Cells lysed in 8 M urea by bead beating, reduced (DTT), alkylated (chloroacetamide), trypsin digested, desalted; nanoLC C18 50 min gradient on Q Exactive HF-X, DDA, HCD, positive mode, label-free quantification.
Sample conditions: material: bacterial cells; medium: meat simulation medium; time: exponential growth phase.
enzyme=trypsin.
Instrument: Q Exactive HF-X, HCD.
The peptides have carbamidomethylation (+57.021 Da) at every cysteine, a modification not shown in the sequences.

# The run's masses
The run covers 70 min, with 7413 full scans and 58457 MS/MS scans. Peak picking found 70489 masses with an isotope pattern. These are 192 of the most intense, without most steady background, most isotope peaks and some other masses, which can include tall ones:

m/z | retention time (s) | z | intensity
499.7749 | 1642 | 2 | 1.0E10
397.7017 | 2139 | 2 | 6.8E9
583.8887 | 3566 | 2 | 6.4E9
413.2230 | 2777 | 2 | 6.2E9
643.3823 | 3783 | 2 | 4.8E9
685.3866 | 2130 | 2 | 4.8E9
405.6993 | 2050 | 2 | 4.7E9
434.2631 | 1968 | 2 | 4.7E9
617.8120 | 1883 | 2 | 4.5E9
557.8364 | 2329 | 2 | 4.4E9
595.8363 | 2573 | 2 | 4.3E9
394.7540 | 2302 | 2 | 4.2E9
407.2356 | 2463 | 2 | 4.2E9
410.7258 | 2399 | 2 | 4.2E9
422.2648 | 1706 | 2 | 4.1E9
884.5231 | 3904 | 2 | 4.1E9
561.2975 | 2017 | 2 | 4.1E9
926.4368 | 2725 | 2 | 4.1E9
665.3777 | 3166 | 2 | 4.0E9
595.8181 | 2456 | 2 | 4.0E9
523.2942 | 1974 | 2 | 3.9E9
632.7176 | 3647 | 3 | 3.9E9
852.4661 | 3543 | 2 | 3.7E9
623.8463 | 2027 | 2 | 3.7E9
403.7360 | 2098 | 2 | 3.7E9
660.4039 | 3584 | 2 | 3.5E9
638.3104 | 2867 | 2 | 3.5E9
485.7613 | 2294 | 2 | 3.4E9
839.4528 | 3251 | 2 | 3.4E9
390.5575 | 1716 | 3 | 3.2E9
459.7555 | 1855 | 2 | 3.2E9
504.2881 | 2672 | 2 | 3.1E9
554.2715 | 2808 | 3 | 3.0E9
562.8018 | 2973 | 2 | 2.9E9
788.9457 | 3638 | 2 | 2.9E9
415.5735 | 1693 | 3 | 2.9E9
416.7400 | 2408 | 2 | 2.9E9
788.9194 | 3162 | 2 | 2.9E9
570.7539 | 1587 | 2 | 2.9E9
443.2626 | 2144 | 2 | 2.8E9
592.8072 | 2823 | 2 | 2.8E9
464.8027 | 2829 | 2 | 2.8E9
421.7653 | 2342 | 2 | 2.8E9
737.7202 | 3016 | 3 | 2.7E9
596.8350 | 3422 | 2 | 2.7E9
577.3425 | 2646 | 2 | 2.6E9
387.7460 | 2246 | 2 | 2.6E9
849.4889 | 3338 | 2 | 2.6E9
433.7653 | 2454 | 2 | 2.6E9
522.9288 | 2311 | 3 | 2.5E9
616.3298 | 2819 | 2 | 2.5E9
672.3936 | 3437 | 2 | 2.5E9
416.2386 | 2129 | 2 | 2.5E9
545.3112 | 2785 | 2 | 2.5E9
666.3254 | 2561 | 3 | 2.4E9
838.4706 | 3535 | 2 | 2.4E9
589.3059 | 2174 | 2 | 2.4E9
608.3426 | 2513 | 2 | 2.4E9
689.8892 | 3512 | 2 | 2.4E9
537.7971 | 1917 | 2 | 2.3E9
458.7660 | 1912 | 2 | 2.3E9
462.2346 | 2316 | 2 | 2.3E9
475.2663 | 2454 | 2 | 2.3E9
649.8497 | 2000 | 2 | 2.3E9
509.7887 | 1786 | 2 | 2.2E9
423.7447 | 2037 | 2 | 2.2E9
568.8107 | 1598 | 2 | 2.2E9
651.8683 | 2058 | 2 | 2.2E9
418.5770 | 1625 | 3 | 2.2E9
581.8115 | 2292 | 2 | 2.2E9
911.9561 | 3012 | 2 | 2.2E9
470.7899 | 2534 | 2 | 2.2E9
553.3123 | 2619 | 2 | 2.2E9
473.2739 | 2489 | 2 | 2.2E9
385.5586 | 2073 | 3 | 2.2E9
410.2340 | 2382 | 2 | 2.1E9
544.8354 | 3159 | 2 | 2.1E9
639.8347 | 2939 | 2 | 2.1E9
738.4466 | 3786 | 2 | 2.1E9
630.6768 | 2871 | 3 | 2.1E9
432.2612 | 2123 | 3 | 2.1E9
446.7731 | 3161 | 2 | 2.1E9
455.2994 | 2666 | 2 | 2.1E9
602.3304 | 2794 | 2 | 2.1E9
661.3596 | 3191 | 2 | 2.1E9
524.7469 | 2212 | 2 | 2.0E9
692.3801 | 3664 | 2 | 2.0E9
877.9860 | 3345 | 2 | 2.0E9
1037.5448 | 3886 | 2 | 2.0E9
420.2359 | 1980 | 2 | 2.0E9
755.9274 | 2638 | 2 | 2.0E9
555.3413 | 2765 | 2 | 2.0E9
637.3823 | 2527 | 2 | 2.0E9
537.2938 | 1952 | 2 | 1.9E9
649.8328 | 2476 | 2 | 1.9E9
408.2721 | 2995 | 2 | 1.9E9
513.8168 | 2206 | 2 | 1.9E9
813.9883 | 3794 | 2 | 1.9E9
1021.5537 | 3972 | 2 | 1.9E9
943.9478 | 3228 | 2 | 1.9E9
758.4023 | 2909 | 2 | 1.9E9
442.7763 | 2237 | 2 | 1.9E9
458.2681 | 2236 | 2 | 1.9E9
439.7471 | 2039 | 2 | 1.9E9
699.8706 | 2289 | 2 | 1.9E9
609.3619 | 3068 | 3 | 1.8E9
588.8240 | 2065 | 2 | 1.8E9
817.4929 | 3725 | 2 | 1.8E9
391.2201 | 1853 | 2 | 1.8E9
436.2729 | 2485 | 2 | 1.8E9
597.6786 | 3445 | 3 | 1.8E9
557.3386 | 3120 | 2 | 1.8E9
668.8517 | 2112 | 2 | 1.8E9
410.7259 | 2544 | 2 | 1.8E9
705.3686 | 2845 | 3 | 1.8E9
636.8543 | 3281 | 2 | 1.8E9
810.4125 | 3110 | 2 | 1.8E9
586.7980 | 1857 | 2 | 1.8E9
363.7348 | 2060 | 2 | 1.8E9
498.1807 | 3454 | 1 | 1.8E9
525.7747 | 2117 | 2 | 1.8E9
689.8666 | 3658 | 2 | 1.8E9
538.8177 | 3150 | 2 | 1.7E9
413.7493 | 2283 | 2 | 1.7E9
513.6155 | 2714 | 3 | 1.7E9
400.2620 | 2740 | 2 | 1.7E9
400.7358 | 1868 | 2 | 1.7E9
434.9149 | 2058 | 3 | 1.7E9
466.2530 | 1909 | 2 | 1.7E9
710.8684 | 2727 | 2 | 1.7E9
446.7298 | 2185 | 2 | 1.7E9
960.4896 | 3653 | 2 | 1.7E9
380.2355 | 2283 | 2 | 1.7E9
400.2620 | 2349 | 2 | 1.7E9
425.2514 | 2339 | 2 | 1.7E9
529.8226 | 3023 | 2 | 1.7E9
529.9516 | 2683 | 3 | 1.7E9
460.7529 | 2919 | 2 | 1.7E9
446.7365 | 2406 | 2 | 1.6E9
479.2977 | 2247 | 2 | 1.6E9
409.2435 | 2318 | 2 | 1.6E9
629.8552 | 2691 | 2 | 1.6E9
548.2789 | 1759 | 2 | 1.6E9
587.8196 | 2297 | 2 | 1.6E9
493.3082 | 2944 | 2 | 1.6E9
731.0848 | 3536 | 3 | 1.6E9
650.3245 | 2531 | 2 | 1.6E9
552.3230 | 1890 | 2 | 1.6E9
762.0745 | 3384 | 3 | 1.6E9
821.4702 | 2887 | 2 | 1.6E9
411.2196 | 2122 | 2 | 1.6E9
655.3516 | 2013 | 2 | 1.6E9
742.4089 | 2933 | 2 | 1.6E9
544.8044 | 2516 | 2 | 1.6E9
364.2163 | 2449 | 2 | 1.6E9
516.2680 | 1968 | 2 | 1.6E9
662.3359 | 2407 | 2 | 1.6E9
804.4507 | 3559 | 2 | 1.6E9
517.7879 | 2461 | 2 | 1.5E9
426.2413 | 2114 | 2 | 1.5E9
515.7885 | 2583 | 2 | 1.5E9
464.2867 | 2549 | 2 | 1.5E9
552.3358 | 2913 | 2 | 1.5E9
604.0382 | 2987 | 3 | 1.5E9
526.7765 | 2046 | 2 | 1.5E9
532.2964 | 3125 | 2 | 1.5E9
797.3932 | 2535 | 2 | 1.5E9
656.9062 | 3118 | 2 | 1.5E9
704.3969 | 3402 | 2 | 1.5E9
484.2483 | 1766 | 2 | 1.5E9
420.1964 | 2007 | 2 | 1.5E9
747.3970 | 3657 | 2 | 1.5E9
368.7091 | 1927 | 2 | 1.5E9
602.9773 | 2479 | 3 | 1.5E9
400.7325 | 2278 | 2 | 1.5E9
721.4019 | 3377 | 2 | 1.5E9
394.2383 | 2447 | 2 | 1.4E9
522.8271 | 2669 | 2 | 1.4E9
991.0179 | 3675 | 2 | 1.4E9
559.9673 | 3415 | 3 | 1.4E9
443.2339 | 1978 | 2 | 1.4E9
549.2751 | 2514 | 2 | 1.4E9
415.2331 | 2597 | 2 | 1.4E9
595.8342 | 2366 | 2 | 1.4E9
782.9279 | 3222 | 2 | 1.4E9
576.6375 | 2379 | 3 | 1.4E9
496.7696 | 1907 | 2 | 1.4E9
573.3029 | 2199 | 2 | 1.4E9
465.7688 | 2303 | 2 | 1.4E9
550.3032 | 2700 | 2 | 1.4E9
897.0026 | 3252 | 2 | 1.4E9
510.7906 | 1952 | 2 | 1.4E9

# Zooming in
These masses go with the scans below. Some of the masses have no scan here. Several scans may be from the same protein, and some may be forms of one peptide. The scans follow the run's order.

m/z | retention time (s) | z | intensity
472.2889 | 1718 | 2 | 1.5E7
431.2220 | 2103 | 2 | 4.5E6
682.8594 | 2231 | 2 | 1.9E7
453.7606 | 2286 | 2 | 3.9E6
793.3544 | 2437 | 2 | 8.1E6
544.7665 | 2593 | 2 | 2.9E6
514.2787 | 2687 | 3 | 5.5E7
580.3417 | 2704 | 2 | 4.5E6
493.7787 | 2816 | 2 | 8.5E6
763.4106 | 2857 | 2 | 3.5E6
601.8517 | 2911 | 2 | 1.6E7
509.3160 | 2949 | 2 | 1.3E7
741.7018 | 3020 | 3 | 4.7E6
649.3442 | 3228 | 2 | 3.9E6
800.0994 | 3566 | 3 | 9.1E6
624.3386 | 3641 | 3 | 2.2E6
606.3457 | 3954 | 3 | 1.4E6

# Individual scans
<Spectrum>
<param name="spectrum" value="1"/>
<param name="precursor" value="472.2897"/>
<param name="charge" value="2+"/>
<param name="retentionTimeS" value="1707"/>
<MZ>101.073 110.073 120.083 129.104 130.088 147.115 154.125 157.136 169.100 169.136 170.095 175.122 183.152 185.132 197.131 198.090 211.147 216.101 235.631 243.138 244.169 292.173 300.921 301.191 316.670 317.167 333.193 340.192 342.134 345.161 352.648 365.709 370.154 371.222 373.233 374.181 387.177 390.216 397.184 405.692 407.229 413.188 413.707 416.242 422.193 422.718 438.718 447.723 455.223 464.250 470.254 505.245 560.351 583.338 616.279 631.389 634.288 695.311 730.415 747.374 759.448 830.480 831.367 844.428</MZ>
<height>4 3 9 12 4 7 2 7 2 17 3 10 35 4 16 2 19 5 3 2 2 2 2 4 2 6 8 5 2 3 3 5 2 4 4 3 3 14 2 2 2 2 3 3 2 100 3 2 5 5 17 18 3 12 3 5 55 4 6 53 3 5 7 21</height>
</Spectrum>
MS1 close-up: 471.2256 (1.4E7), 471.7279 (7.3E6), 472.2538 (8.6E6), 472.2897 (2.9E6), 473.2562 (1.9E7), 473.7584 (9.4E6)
Identified fragments: imm(Q) = 101.073, y1-H2O = 129.104, y1-NH3 = 130.088, y1 = 147.115, a2 = 157.136, b2 = 185.132, y7-H2O^2+ = 371.222, y8-NH3^2+ = 407.229, y5 = 560.351, y6 = 631.389, y7 = 759.448, y8 = 830.480
Sequence: LAQAVNTVK
Estimated confidence: very likely
From: Shikimate dehydrogenase (NADP(+)) (aroE, A0A1D2LAQ0)
Likely co-fragmented peptide: VPLEDTNR, 2+, precursor 472.25. Ions: y1 = 175.122, b2 = 197.131, y3 = 390.216, y4 = 505.245, y5 = 634.288, y6 = 747.374, y7 = 844.428

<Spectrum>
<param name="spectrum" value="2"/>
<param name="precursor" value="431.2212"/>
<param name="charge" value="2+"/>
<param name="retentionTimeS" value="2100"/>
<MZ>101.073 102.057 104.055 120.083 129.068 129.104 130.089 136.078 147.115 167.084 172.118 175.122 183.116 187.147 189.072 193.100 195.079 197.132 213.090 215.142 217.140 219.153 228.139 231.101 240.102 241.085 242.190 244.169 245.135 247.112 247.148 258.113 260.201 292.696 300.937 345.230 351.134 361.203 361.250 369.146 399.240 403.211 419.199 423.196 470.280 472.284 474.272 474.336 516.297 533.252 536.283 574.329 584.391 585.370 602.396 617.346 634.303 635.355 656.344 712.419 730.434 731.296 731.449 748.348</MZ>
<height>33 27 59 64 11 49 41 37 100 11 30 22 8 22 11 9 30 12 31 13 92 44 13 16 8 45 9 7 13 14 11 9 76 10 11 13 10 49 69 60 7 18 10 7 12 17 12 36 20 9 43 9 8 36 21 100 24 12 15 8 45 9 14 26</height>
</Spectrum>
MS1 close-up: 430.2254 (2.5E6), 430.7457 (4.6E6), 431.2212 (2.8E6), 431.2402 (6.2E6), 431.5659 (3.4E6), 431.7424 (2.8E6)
Identified fragments: y1 = 175.122, b2 = 228.139, y2 = 361.203, y4 = 533.252, y5 = 634.303, y6 = 748.348
Sequence: INTGDWR
Estimated confidence: likely
From: Methionine aminopeptidase (map, A0A1D2LYX7), if the peptide is right

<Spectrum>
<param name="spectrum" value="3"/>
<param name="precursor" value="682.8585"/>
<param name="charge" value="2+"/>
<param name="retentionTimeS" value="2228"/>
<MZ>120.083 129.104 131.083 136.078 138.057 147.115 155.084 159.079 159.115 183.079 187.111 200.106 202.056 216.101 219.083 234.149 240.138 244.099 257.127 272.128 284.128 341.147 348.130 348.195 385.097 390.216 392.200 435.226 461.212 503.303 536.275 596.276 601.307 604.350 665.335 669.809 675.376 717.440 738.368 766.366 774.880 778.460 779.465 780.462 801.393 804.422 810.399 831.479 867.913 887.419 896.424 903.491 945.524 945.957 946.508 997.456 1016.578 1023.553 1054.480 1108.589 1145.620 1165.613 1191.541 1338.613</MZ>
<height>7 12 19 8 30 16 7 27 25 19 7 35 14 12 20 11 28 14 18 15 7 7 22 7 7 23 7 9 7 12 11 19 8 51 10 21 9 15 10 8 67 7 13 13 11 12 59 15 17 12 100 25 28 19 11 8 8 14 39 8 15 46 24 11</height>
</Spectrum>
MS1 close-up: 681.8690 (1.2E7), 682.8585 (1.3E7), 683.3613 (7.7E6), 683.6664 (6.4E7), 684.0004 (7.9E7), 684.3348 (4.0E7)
Identified fragments: imm(Y) = 136.078, b2-NH3 = 183.079, b2 = 200.106, b3 = 257.127, y3 = 390.216, y4 = 503.303, y5 = 604.350, y6 = 717.440, y7 = 831.479, y8 = 945.524, y9 = 1108.589, y10 = 1165.613
Sequence: AQGYNNITITNR
Estimated confidence: near certain
From: Shikimate dehydrogenase (NADP(+)) (aroE, A0A1D2LAQ0)

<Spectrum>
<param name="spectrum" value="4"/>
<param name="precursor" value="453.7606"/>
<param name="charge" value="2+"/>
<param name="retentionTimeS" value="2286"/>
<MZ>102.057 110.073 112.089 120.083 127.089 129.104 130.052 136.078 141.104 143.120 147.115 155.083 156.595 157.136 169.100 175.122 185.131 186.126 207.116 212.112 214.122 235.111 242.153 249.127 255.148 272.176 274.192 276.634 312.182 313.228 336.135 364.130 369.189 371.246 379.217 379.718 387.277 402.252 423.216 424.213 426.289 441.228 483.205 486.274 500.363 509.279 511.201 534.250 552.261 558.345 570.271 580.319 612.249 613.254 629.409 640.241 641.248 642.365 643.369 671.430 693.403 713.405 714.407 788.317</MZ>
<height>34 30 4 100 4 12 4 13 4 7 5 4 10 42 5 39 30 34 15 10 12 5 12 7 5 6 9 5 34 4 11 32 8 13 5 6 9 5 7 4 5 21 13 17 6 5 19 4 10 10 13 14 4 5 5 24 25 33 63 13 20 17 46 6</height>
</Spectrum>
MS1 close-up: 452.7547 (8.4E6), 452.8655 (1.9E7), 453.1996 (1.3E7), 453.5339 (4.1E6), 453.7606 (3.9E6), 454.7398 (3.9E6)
Identified fragments: imm(F) = 120.083, y1-H2O = 129.104, y1 = 147.115, a2 = 186.126, b2 = 214.122, y5 = 509.279, y6 = 580.319, y7 = 693.403
Sequence: NVIAGSFAK
Estimated confidence: very likely
From: Phosphoribosylaminoimidazole-succinocarboxamide synthase (purC, A0A1D2K8F7)

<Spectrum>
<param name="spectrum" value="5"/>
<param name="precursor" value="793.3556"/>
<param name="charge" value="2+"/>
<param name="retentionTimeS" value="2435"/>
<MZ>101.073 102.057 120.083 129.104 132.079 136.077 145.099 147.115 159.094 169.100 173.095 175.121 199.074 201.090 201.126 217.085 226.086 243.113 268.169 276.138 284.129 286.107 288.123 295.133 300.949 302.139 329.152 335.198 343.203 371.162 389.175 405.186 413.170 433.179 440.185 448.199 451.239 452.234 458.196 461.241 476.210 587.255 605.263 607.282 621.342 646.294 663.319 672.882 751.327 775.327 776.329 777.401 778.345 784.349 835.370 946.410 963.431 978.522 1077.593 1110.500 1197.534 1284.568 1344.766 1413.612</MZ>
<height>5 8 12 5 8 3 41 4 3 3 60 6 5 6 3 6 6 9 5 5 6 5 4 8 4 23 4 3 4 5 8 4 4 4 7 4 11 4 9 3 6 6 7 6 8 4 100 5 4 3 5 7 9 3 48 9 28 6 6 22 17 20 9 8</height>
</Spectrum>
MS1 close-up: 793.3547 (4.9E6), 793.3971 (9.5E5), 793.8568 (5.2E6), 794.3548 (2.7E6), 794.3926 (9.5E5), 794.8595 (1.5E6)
Identified fragments: imm(Q) = 101.073, imm(E) = 102.057, imm(F) = 120.083, a2 = 145.099, b2 = 173.095, internal-ES-H2O = 199.074, internal-AE = 201.090, internal-ES = 217.085, internal-FQ = 276.138, b3-H2O = 284.129, internal-AES = 288.123, y2 = 295.133, b3 = 302.139, b4-H2O = 371.162, b4 = 389.175, y3 = 451.239, b5-H2O = 458.196, b5 = 476.210, b6-H2O = 605.263, y5-NH3 = 646.294, y5 = 663.319, y6 = 778.345, parent-H2O^2+ = 784.349, y7 = 835.370, y8-NH3 = 946.410, y8 = 963.431, y9 = 1110.500, y10 = 1197.534, y11 = 1284.568, y12 = 1413.612
Sequence: TAESSFQGDPDRFE
Estimated confidence: near certain
From: Ferredoxin (CNY62_09765, A0A1D2JSJ8)

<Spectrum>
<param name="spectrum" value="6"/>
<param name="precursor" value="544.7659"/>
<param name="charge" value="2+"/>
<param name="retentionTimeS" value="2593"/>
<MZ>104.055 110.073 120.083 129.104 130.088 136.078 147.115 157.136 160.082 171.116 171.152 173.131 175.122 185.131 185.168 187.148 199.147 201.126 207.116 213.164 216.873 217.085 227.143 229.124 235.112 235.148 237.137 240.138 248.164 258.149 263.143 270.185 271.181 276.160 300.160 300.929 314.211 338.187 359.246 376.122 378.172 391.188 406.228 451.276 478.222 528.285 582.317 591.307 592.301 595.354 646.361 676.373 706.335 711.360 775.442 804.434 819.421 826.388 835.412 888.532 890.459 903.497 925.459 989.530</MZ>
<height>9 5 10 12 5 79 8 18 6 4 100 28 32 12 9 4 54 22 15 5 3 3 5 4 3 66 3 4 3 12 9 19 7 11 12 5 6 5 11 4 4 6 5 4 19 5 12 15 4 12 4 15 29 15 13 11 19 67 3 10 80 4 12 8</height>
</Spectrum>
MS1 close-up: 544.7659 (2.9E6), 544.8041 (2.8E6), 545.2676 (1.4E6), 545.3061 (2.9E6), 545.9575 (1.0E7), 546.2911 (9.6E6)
Identified fragments: imm(M) = 104.055, imm(Y) = 136.078, y1 = 175.122, a2 = 235.148, b2 = 263.143, y2 = 338.187, internal-DEM = 376.122, b3 = 378.172, y3 = 451.276, y4 = 582.317, y5 = 711.360, y6 = 826.388, y7 = 925.459
Sequence: YVDEMLYR
Estimated confidence: near certain
From: Putative ribose operon repressor (BTBSAS_100083, A0A2X0QCY1)
Likely co-fragmented peptide: VVAIDISDEK, 2+, precursor 544.80. Ions: y1 = 147.115, b2 = 199.147, b3 = 270.185, y2 = 276.160, y3 = 391.188, y4 = 478.222, y5 = 591.307, y6 = 706.335, y7 = 819.421, y8 = 890.459, y9 = 989.530

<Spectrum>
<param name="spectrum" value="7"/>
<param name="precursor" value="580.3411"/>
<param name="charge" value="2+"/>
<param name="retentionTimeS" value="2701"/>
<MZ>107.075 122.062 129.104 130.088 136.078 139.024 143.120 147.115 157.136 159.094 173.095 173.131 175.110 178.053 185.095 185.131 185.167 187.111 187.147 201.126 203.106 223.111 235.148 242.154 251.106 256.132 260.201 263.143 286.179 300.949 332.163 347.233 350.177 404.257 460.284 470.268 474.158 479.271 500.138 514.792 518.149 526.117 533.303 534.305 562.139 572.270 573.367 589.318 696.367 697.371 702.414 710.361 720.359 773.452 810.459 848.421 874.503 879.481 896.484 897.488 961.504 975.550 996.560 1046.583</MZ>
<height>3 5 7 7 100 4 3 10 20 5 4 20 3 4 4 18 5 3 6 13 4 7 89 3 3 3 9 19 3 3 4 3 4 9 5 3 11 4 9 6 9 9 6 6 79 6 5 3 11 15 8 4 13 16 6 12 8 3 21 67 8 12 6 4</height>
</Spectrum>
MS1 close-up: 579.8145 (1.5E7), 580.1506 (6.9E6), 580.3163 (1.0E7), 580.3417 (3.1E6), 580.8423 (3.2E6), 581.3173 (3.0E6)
Identified fragments: y1-H2O = 129.104, y1-NH3 = 130.088, y1 = 147.115, a2 = 157.136, b2 = 185.131, y2 = 260.201, b3 = 286.179, y4 = 460.284, y9-H2O^2+ = 479.271, y10-H2O^2+ = 514.792, y5 = 573.367, y6 = 702.414, y7 = 773.452, y8 = 874.503, y9 = 975.550, y10 = 1046.583
Sequence: LATTAEIAELK
Estimated confidence: near certain
From: Phosphoribosylaminoimidazole-succinocarboxamide synthase (purC, A0A1D2K8F7)
Likely co-fragmented peptide: YVSLYEGSLK, 2+, precursor 579.81. Ions: b2 = 263.143, y3 = 347.233, b3 = 350.177, y4 = 404.257, y5 = 533.303, y6 = 696.367, y8 = 896.484

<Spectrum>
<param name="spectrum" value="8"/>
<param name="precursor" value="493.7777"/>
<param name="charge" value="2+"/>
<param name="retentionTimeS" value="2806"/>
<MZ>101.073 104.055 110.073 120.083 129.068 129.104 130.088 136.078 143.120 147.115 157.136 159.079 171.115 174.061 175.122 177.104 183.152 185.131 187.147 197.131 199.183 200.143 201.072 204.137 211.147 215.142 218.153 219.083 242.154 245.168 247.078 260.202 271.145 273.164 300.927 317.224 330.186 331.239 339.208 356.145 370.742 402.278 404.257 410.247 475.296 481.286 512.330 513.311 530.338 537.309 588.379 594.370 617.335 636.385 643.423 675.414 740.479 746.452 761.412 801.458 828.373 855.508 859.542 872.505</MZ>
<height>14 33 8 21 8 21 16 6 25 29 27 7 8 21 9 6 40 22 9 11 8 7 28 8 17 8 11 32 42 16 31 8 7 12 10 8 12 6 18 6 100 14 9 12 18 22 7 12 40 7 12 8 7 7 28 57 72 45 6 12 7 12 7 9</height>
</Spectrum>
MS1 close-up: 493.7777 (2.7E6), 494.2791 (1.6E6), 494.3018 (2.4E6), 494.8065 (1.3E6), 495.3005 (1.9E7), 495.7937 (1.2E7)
Identified fragments: imm(Q) = 101.073, imm(M) = 104.055, y1-H2O = 129.104, y1-NH3 = 130.088, y1 = 147.115, a2 = 219.083, b2 = 247.078, y2 = 260.202, internal-QAA = 271.145, y3 = 331.239, internal-PIQ = 339.208, y7^2+ = 370.742, y4 = 402.278, internal-PIQA = 410.247, internal-PIQAA = 481.286, y5-NH3 = 513.311, y5 = 530.338, internal-PIQAAL = 594.370, y6 = 643.423, y7 = 740.479, y8 = 855.508
Sequence: MDPIQAALK
Estimated confidence: near certain
From: Primosomal protein DnaI (CNY62_08840, A0A1D2JZY9)
Likely co-fragmented peptide: GALASLASVAK, 2+, precursor 494.30. Ions: b2 = 129.068, y2 = 218.153, b3 = 242.154, y3 = 317.224, y4 = 404.257, y5 = 475.296, y6 = 588.379, y7 = 675.414, y8 = 746.452, y9 = 859.542

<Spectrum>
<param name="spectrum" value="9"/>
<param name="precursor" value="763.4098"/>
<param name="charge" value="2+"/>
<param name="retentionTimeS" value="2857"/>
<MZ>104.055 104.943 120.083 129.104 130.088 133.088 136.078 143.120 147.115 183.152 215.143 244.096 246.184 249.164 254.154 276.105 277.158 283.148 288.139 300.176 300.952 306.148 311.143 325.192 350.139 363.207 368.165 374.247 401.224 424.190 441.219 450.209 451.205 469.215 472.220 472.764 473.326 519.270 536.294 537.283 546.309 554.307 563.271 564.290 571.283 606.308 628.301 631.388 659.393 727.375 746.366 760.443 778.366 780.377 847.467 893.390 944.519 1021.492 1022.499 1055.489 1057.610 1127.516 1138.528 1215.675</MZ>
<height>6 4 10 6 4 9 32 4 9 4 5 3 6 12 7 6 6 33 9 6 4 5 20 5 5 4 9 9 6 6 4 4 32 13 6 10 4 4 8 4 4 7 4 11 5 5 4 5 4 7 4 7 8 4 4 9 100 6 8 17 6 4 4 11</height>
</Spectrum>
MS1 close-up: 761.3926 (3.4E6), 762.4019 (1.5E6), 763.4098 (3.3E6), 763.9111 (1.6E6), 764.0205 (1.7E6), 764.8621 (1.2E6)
Identified fragments: imm(F) = 120.083, y1-H2O = 129.104, y1-NH3 = 130.088, imm(Y) = 136.078, y1 = 147.115, internal-TI = 215.143, a2 = 283.148, internal-FGT-H2O = 288.139, internal-FGT = 306.148, b2 = 311.143, b3 = 368.165, y4 = 374.247, a4 = 441.219, b4-H2O = 451.205, b4 = 469.215, y10^2+ = 472.764, b5-H2O = 564.290, internal-PTDSAV = 571.283, y7 = 631.388, y9 = 847.467, y10 = 944.519, y11 = 1057.610, y13 = 1215.675
Sequence: YFGTIPTDSAVGVAK
Estimated confidence: near certain
From: Signal peptidase I (lepB, A0A1D2L5Z0)

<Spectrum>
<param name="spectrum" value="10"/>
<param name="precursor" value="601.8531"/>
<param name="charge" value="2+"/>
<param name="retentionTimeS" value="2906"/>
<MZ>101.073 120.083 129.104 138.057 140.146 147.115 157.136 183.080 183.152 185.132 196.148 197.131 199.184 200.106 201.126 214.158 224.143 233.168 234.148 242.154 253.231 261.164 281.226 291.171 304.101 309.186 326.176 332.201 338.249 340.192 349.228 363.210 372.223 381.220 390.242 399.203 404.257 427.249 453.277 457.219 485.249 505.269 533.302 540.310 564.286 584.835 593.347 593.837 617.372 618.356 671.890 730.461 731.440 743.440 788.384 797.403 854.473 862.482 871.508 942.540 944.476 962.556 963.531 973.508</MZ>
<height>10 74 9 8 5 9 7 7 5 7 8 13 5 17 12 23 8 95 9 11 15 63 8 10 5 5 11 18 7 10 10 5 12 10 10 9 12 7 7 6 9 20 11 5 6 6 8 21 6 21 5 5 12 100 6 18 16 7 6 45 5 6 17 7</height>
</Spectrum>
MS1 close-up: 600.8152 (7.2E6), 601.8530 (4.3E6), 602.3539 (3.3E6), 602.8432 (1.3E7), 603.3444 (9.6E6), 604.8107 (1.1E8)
Identified fragments: imm(Q) = 101.073, imm(F) = 120.083, y1-H2O = 129.104, y1 = 147.115, internal-LA-CO = 157.136, internal-LA = 185.132, internal-AQ = 200.106, internal-LS = 201.126, a2 = 233.168, b2 = 261.164, y3 = 291.171, b3 = 332.201, internal-PIE = 340.192, y7^2+ = 372.223, y4 = 404.257, y8-H2O^2+ = 427.249, internal-PIEL = 453.277, y5 = 533.302, internal-PIELS = 540.310, y7 = 743.440, y8-NH3 = 854.473, y8 = 871.508, y9 = 942.540
Sequence: FLAQPIELSGK
Estimated confidence: near certain
From: Primosomal protein DnaI (CNY62_08840, A0A1D2JZY9)

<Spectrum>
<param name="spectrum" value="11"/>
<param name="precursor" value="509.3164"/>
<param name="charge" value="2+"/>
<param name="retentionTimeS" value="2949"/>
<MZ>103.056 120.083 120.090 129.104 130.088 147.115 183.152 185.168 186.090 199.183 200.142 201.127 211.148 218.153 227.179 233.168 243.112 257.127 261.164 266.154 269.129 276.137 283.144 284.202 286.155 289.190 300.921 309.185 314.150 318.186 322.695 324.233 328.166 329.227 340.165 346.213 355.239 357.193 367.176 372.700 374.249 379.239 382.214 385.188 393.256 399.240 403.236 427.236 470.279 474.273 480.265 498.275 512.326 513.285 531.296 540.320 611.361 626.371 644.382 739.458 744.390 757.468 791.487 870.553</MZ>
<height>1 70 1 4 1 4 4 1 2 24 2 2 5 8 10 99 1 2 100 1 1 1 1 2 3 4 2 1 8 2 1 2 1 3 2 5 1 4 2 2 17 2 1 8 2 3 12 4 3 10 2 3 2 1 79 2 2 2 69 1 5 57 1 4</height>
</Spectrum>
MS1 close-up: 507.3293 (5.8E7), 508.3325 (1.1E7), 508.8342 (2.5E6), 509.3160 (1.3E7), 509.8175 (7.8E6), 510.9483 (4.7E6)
Identified fragments: imm(F) = 120.083, y1-H2O = 129.104, y1-NH3 = 130.088, y1 = 147.115, internal-GAG = 186.090, internal-LI-CO = 199.183, y2-H2O = 200.142, y2-NH3 = 201.127, y2 = 218.153, internal-LI = 227.179, a2 = 233.168, internal-GAGG = 243.112, internal-AGGA = 257.127, b2 = 261.164, y7^2+ = 266.154, internal-IIG = 284.202, y3 = 289.190, y8^2+ = 322.695, y4 = 346.213, internal-IIGA = 355.239, b3 = 374.249, y9^2+ = 379.239, y5 = 403.236, y6 = 474.273, y7 = 531.296, y8 = 644.382, y9 = 757.468, y10 = 870.553
Sequence: FLIIGAGGAAK
Estimated confidence: near certain
From: Shikimate dehydrogenase (NADP(+)) (aroE, A0A1D2LAQ0)

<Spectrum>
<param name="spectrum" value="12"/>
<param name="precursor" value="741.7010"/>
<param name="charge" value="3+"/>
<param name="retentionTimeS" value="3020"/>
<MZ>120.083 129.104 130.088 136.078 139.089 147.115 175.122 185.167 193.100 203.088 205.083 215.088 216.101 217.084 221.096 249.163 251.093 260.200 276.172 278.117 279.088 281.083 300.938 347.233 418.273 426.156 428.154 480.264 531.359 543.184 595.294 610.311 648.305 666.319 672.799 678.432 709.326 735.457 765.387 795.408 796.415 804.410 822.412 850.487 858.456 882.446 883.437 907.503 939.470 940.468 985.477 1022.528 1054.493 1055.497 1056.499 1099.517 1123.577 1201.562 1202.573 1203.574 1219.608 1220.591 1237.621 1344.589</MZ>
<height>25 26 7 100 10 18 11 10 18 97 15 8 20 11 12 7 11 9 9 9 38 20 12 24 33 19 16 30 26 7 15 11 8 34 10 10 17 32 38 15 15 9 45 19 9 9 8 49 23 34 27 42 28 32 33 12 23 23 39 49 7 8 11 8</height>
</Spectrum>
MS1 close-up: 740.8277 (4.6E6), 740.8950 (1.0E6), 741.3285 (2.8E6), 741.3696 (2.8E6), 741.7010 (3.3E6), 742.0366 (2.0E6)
Identified fragments: imm(F) = 120.083, y1-H2O = 129.104, y1-NH3 = 130.088, imm(Y) = 136.078, y1 = 147.115, internal-GY-CO = 193.100, internal-NT = 216.101, internal-TD = 217.084, internal-GY = 221.096, y2 = 260.200, internal-YN = 278.117, y3 = 347.233, y4 = 418.273, y5 = 531.359, y12-H2O^2+ = 610.311, b6-H2O = 648.305, b6 = 666.319, y6 = 678.432, y7 = 735.457, b7 = 765.387, b8-H2O = 804.410, b8 = 822.412, y8 = 850.487, y9 = 907.503, y18^2+ = 939.470, b9 = 985.477, y10 = 1022.528, b10 = 1099.517, y11 = 1123.577, y12-H2O = 1219.608, y12-NH3 = 1220.591, y12 = 1237.621
Sequence: KTDTGYVGYNTDGDGFIASLK at M+1
Estimated confidence: near certain
From: Shikimate dehydrogenase (NADP(+)) (aroE, A0A1D2LAQ0)

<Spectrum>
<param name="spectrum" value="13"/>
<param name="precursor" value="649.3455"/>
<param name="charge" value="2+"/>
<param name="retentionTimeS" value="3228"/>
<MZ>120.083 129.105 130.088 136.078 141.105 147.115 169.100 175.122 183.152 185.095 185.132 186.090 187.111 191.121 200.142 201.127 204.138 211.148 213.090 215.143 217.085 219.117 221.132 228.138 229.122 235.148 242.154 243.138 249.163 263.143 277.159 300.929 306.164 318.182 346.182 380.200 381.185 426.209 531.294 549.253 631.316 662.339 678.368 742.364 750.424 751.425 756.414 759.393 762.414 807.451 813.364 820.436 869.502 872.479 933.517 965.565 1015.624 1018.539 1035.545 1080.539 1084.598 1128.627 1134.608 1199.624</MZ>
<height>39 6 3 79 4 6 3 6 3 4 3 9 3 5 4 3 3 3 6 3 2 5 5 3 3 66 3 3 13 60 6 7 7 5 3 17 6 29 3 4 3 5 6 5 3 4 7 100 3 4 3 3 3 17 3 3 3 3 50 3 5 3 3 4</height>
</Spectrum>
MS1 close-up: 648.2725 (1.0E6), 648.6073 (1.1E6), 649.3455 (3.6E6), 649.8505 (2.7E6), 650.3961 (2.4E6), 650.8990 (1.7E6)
Identified fragments: imm(Y) = 136.078, y1 = 175.122, internal-LP-CO = 183.152, internal-LN-CO = 200.142, internal-LP = 211.148, internal-LN = 228.138, a2 = 235.148, internal-YL-CO = 249.163, b2 = 263.143, internal-YL = 277.159, y2 = 306.164, y6^2+ = 380.200, b3 = 426.209, y4 = 549.253, y5 = 662.339, y6-NH3 = 742.364, y6 = 759.393, y7 = 872.479, y8 = 1035.545, y9 = 1134.608
Sequence: YVYLPLNEMR
Estimated confidence: near certain
From: Signal peptidase I (lepB, A0A1D2L5Z0)

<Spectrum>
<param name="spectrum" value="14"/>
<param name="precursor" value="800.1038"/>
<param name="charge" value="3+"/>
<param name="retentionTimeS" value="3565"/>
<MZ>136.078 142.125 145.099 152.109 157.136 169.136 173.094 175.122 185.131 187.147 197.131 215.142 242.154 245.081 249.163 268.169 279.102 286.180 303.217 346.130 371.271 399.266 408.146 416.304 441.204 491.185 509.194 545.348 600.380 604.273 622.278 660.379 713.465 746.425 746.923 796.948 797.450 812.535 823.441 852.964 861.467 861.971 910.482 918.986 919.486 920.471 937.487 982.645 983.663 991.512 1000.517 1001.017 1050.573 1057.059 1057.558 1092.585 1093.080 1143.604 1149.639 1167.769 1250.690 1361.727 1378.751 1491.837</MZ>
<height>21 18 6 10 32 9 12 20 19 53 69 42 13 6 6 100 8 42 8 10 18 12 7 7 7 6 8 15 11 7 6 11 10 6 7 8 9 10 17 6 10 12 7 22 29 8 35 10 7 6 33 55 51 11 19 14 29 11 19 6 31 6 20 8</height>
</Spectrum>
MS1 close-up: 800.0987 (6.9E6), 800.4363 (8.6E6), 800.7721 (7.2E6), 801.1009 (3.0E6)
Identified fragments: imm(Y) = 136.078, internal-TA-CO = 145.099, internal-AL-CO = 157.136, internal-TA = 173.094, y1 = 175.122, internal-AL = 185.131, a2 = 187.147, b2-H2O = 197.131, b2 = 215.142, internal-LQ = 242.154, internal-DE = 245.081, b3-H2O = 268.169, internal-YD = 279.102, b3 = 286.180, y2 = 303.217, internal-DET = 346.130, a4 = 371.271, b4 = 399.266, internal-YDE = 408.146, y3 = 416.304, internal-YDET = 509.194, y4 = 545.348, y5 = 660.379, y12^2+ = 746.425, y12^2+ isotope = 746.923, y13^2+ = 796.948, y13^2+ isotope = 797.450, y6 = 823.441, y14^2+ = 861.467, y14^2+ isotope = 861.971, y15^2+ = 918.986, y15^2+ isotope = 919.486, y7 = 937.487, y16-H2O^2+ = 991.512, y16^2+ = 1000.517, y16^2+ isotope = 1001.017, y8 = 1050.573, y17^2+ = 1057.059, y17^2+ isotope = 1057.558, y18^2+ = 1092.585, y18^2+ isotope = 1093.080, y9 = 1149.639, y10 = 1250.690, y11-NH3 = 1361.727, y11 = 1378.751, y12 = 1491.837
Sequence: LTALYDETLQTVLNYDEIKR
Estimated confidence: near certain
From: Primosomal protein DnaI (CNY62_08840, A0A1D2JZY9)

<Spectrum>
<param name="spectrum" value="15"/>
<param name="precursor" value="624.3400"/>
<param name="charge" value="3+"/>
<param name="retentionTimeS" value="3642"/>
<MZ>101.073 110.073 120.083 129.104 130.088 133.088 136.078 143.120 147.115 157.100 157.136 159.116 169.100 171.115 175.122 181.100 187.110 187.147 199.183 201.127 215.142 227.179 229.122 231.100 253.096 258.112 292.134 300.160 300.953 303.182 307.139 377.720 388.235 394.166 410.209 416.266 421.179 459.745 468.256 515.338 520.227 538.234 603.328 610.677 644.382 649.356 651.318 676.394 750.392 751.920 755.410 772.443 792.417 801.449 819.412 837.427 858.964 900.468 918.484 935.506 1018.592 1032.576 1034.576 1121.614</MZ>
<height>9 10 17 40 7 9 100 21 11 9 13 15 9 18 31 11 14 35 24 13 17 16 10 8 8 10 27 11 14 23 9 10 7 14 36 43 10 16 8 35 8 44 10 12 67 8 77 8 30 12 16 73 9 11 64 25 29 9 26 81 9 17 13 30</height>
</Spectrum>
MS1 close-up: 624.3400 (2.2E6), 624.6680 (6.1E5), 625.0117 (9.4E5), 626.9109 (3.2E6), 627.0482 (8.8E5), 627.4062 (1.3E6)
Identified fragments: imm(Q) = 101.073, imm(H) = 110.073, imm(Y) = 136.078, internal-LG-CO = 143.120, internal-VS-CO = 159.116, internal-VS-H2O = 169.100, internal-LG = 171.115, y1 = 175.122, internal-VS = 187.110, internal-DL-CO = 201.127, internal-DL = 229.122, b2 = 253.096, internal-QE = 258.112, internal-YQ = 292.134, y2 = 303.182, y6-H2O^2+ = 377.720, b8-H2O^2+ = 410.209, y3 = 416.266, internal-YQE = 421.179, b9-H2O^2+ = 459.745, y7^2+ = 468.256, y4 = 515.338, b5-H2O = 520.227, b5 = 538.234, y5 = 644.382, b6 = 651.318, b7 = 750.392, y6-NH3 = 755.410, y6 = 772.443, y14-NH3^2+ = 801.449, b8-H2O = 819.412, b8 = 837.427, y15-NH3^2+ = 858.964, b9-H2O = 918.484, y7 = 935.506, y8 = 1034.576, y9 = 1121.614
Sequence: HDLGDLVSVYQEVLQR
Estimated confidence: very likely
From: Phosphoribosylaminoimidazole-succinocarboxamide synthase (purC, A0A1D2K8F7)

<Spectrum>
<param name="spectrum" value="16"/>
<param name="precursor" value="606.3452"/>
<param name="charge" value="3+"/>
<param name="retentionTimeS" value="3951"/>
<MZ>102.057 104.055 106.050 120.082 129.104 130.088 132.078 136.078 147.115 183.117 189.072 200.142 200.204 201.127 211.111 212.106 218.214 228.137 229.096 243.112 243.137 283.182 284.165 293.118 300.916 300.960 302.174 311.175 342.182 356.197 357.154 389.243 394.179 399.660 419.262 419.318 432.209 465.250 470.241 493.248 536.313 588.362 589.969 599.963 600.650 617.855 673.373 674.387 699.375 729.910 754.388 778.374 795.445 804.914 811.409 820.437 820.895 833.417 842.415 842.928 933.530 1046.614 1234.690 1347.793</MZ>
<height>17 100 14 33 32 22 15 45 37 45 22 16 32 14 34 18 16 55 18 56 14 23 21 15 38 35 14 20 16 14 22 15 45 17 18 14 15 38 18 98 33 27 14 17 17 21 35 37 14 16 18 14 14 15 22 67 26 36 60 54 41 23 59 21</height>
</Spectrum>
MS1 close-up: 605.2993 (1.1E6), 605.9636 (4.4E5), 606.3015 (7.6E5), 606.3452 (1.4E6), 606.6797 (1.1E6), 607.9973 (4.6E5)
Identified fragments: imm(E) = 102.057, imm(F) = 120.082, y1-H2O = 129.104, y1-NH3 = 130.088, y1 = 147.115, a2 = 200.142, b2-NH3 = 211.111, b2 = 228.137, internal-IST-H2O = 284.165, internal-IST = 302.174, b3 = 342.182, internal-NQI = 356.197, internal-NNQ = 357.154, y3 = 389.243, internal-FHF = 432.209, b4 = 470.241, y4 = 536.313, y10^2+ = 617.855, y5 = 673.373, y11^2+ = 674.387, y12-NH3^2+ = 729.910, b7-NH3 = 754.388, y13^2+ = 795.445, y6 = 820.437, y7 = 933.530, y8 = 1046.614, y10 = 1234.690, y11 = 1347.793
Sequence: LNNQISTLLFHFLEK
Estimated confidence: near certain
From: Phosphoribosylaminoimidazole-succinocarboxamide synthase (purC, A0A1D2K8F7)

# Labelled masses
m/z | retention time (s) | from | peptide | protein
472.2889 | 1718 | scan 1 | LAQAVNTVK | aroE
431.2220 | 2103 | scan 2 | INTGDWR (uncertain) | map, if the peptide is right
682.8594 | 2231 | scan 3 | AQGYNNITITNR | aroE
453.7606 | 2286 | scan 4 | NVIAGSFAK | purC
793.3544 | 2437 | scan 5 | TAESSFQGDPDRFE | Ferredoxin (A0A1D2JSJ8)
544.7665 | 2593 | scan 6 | YVDEMLYR | Putative ribose operon repressor (A0A2X0QCY1)
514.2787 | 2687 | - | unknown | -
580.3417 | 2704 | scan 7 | LATTAEIAELK | purC
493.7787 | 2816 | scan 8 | MDPIQAALK | Primosomal protein DnaI (A0A1D2JZY9)
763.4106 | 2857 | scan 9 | YFGTIPTDSAVGVAK | lepB
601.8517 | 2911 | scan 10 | FLAQPIELSGK | Primosomal protein DnaI (A0A1D2JZY9)
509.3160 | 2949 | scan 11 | FLIIGAGGAAK | aroE
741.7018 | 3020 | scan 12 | KTDTGYVGYNTDGDGFIASLK at M+1 | aroE
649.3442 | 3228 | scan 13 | YVYLPLNEMR | lepB
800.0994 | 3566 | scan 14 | LTALYDETLQTVLNYDEIKR | Primosomal protein DnaI (A0A1D2JZY9)
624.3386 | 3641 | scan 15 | HDLGDLVSVYQEVLQR | purC
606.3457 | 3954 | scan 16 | LNNQISTLLFHFLEK | purC

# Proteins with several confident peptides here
- Scans 1, 3, 11 and 12: 4 peptides of Shikimate dehydrogenase (NADP(+)) (aroE, A0A1D2LAQ0). These scans cover residues 82-111, 123-133 and 141-152 of its 273 residues.
- Scans 4, 7, 15 and 16: 4 peptides of Phosphoribosylaminoimidazole-succinocarboxamide synthase (purC, A0A1D2K8F7). These scans cover residues 49-63, 95-103, 142-152 and 217-232 of its 240 residues.
- Scans 8, 10 and 14: 3 peptides of Primosomal protein DnaI (CNY62_08840, A0A1D2JZY9). These scans cover residues 1-9, 18-37 and 293-303 of its 307 residues.
- Scans 9 and 13: 2 peptides of Signal peptidase I (lepB, A0A1D2L5Z0). These scans cover residues 149-173 of its 176 residues.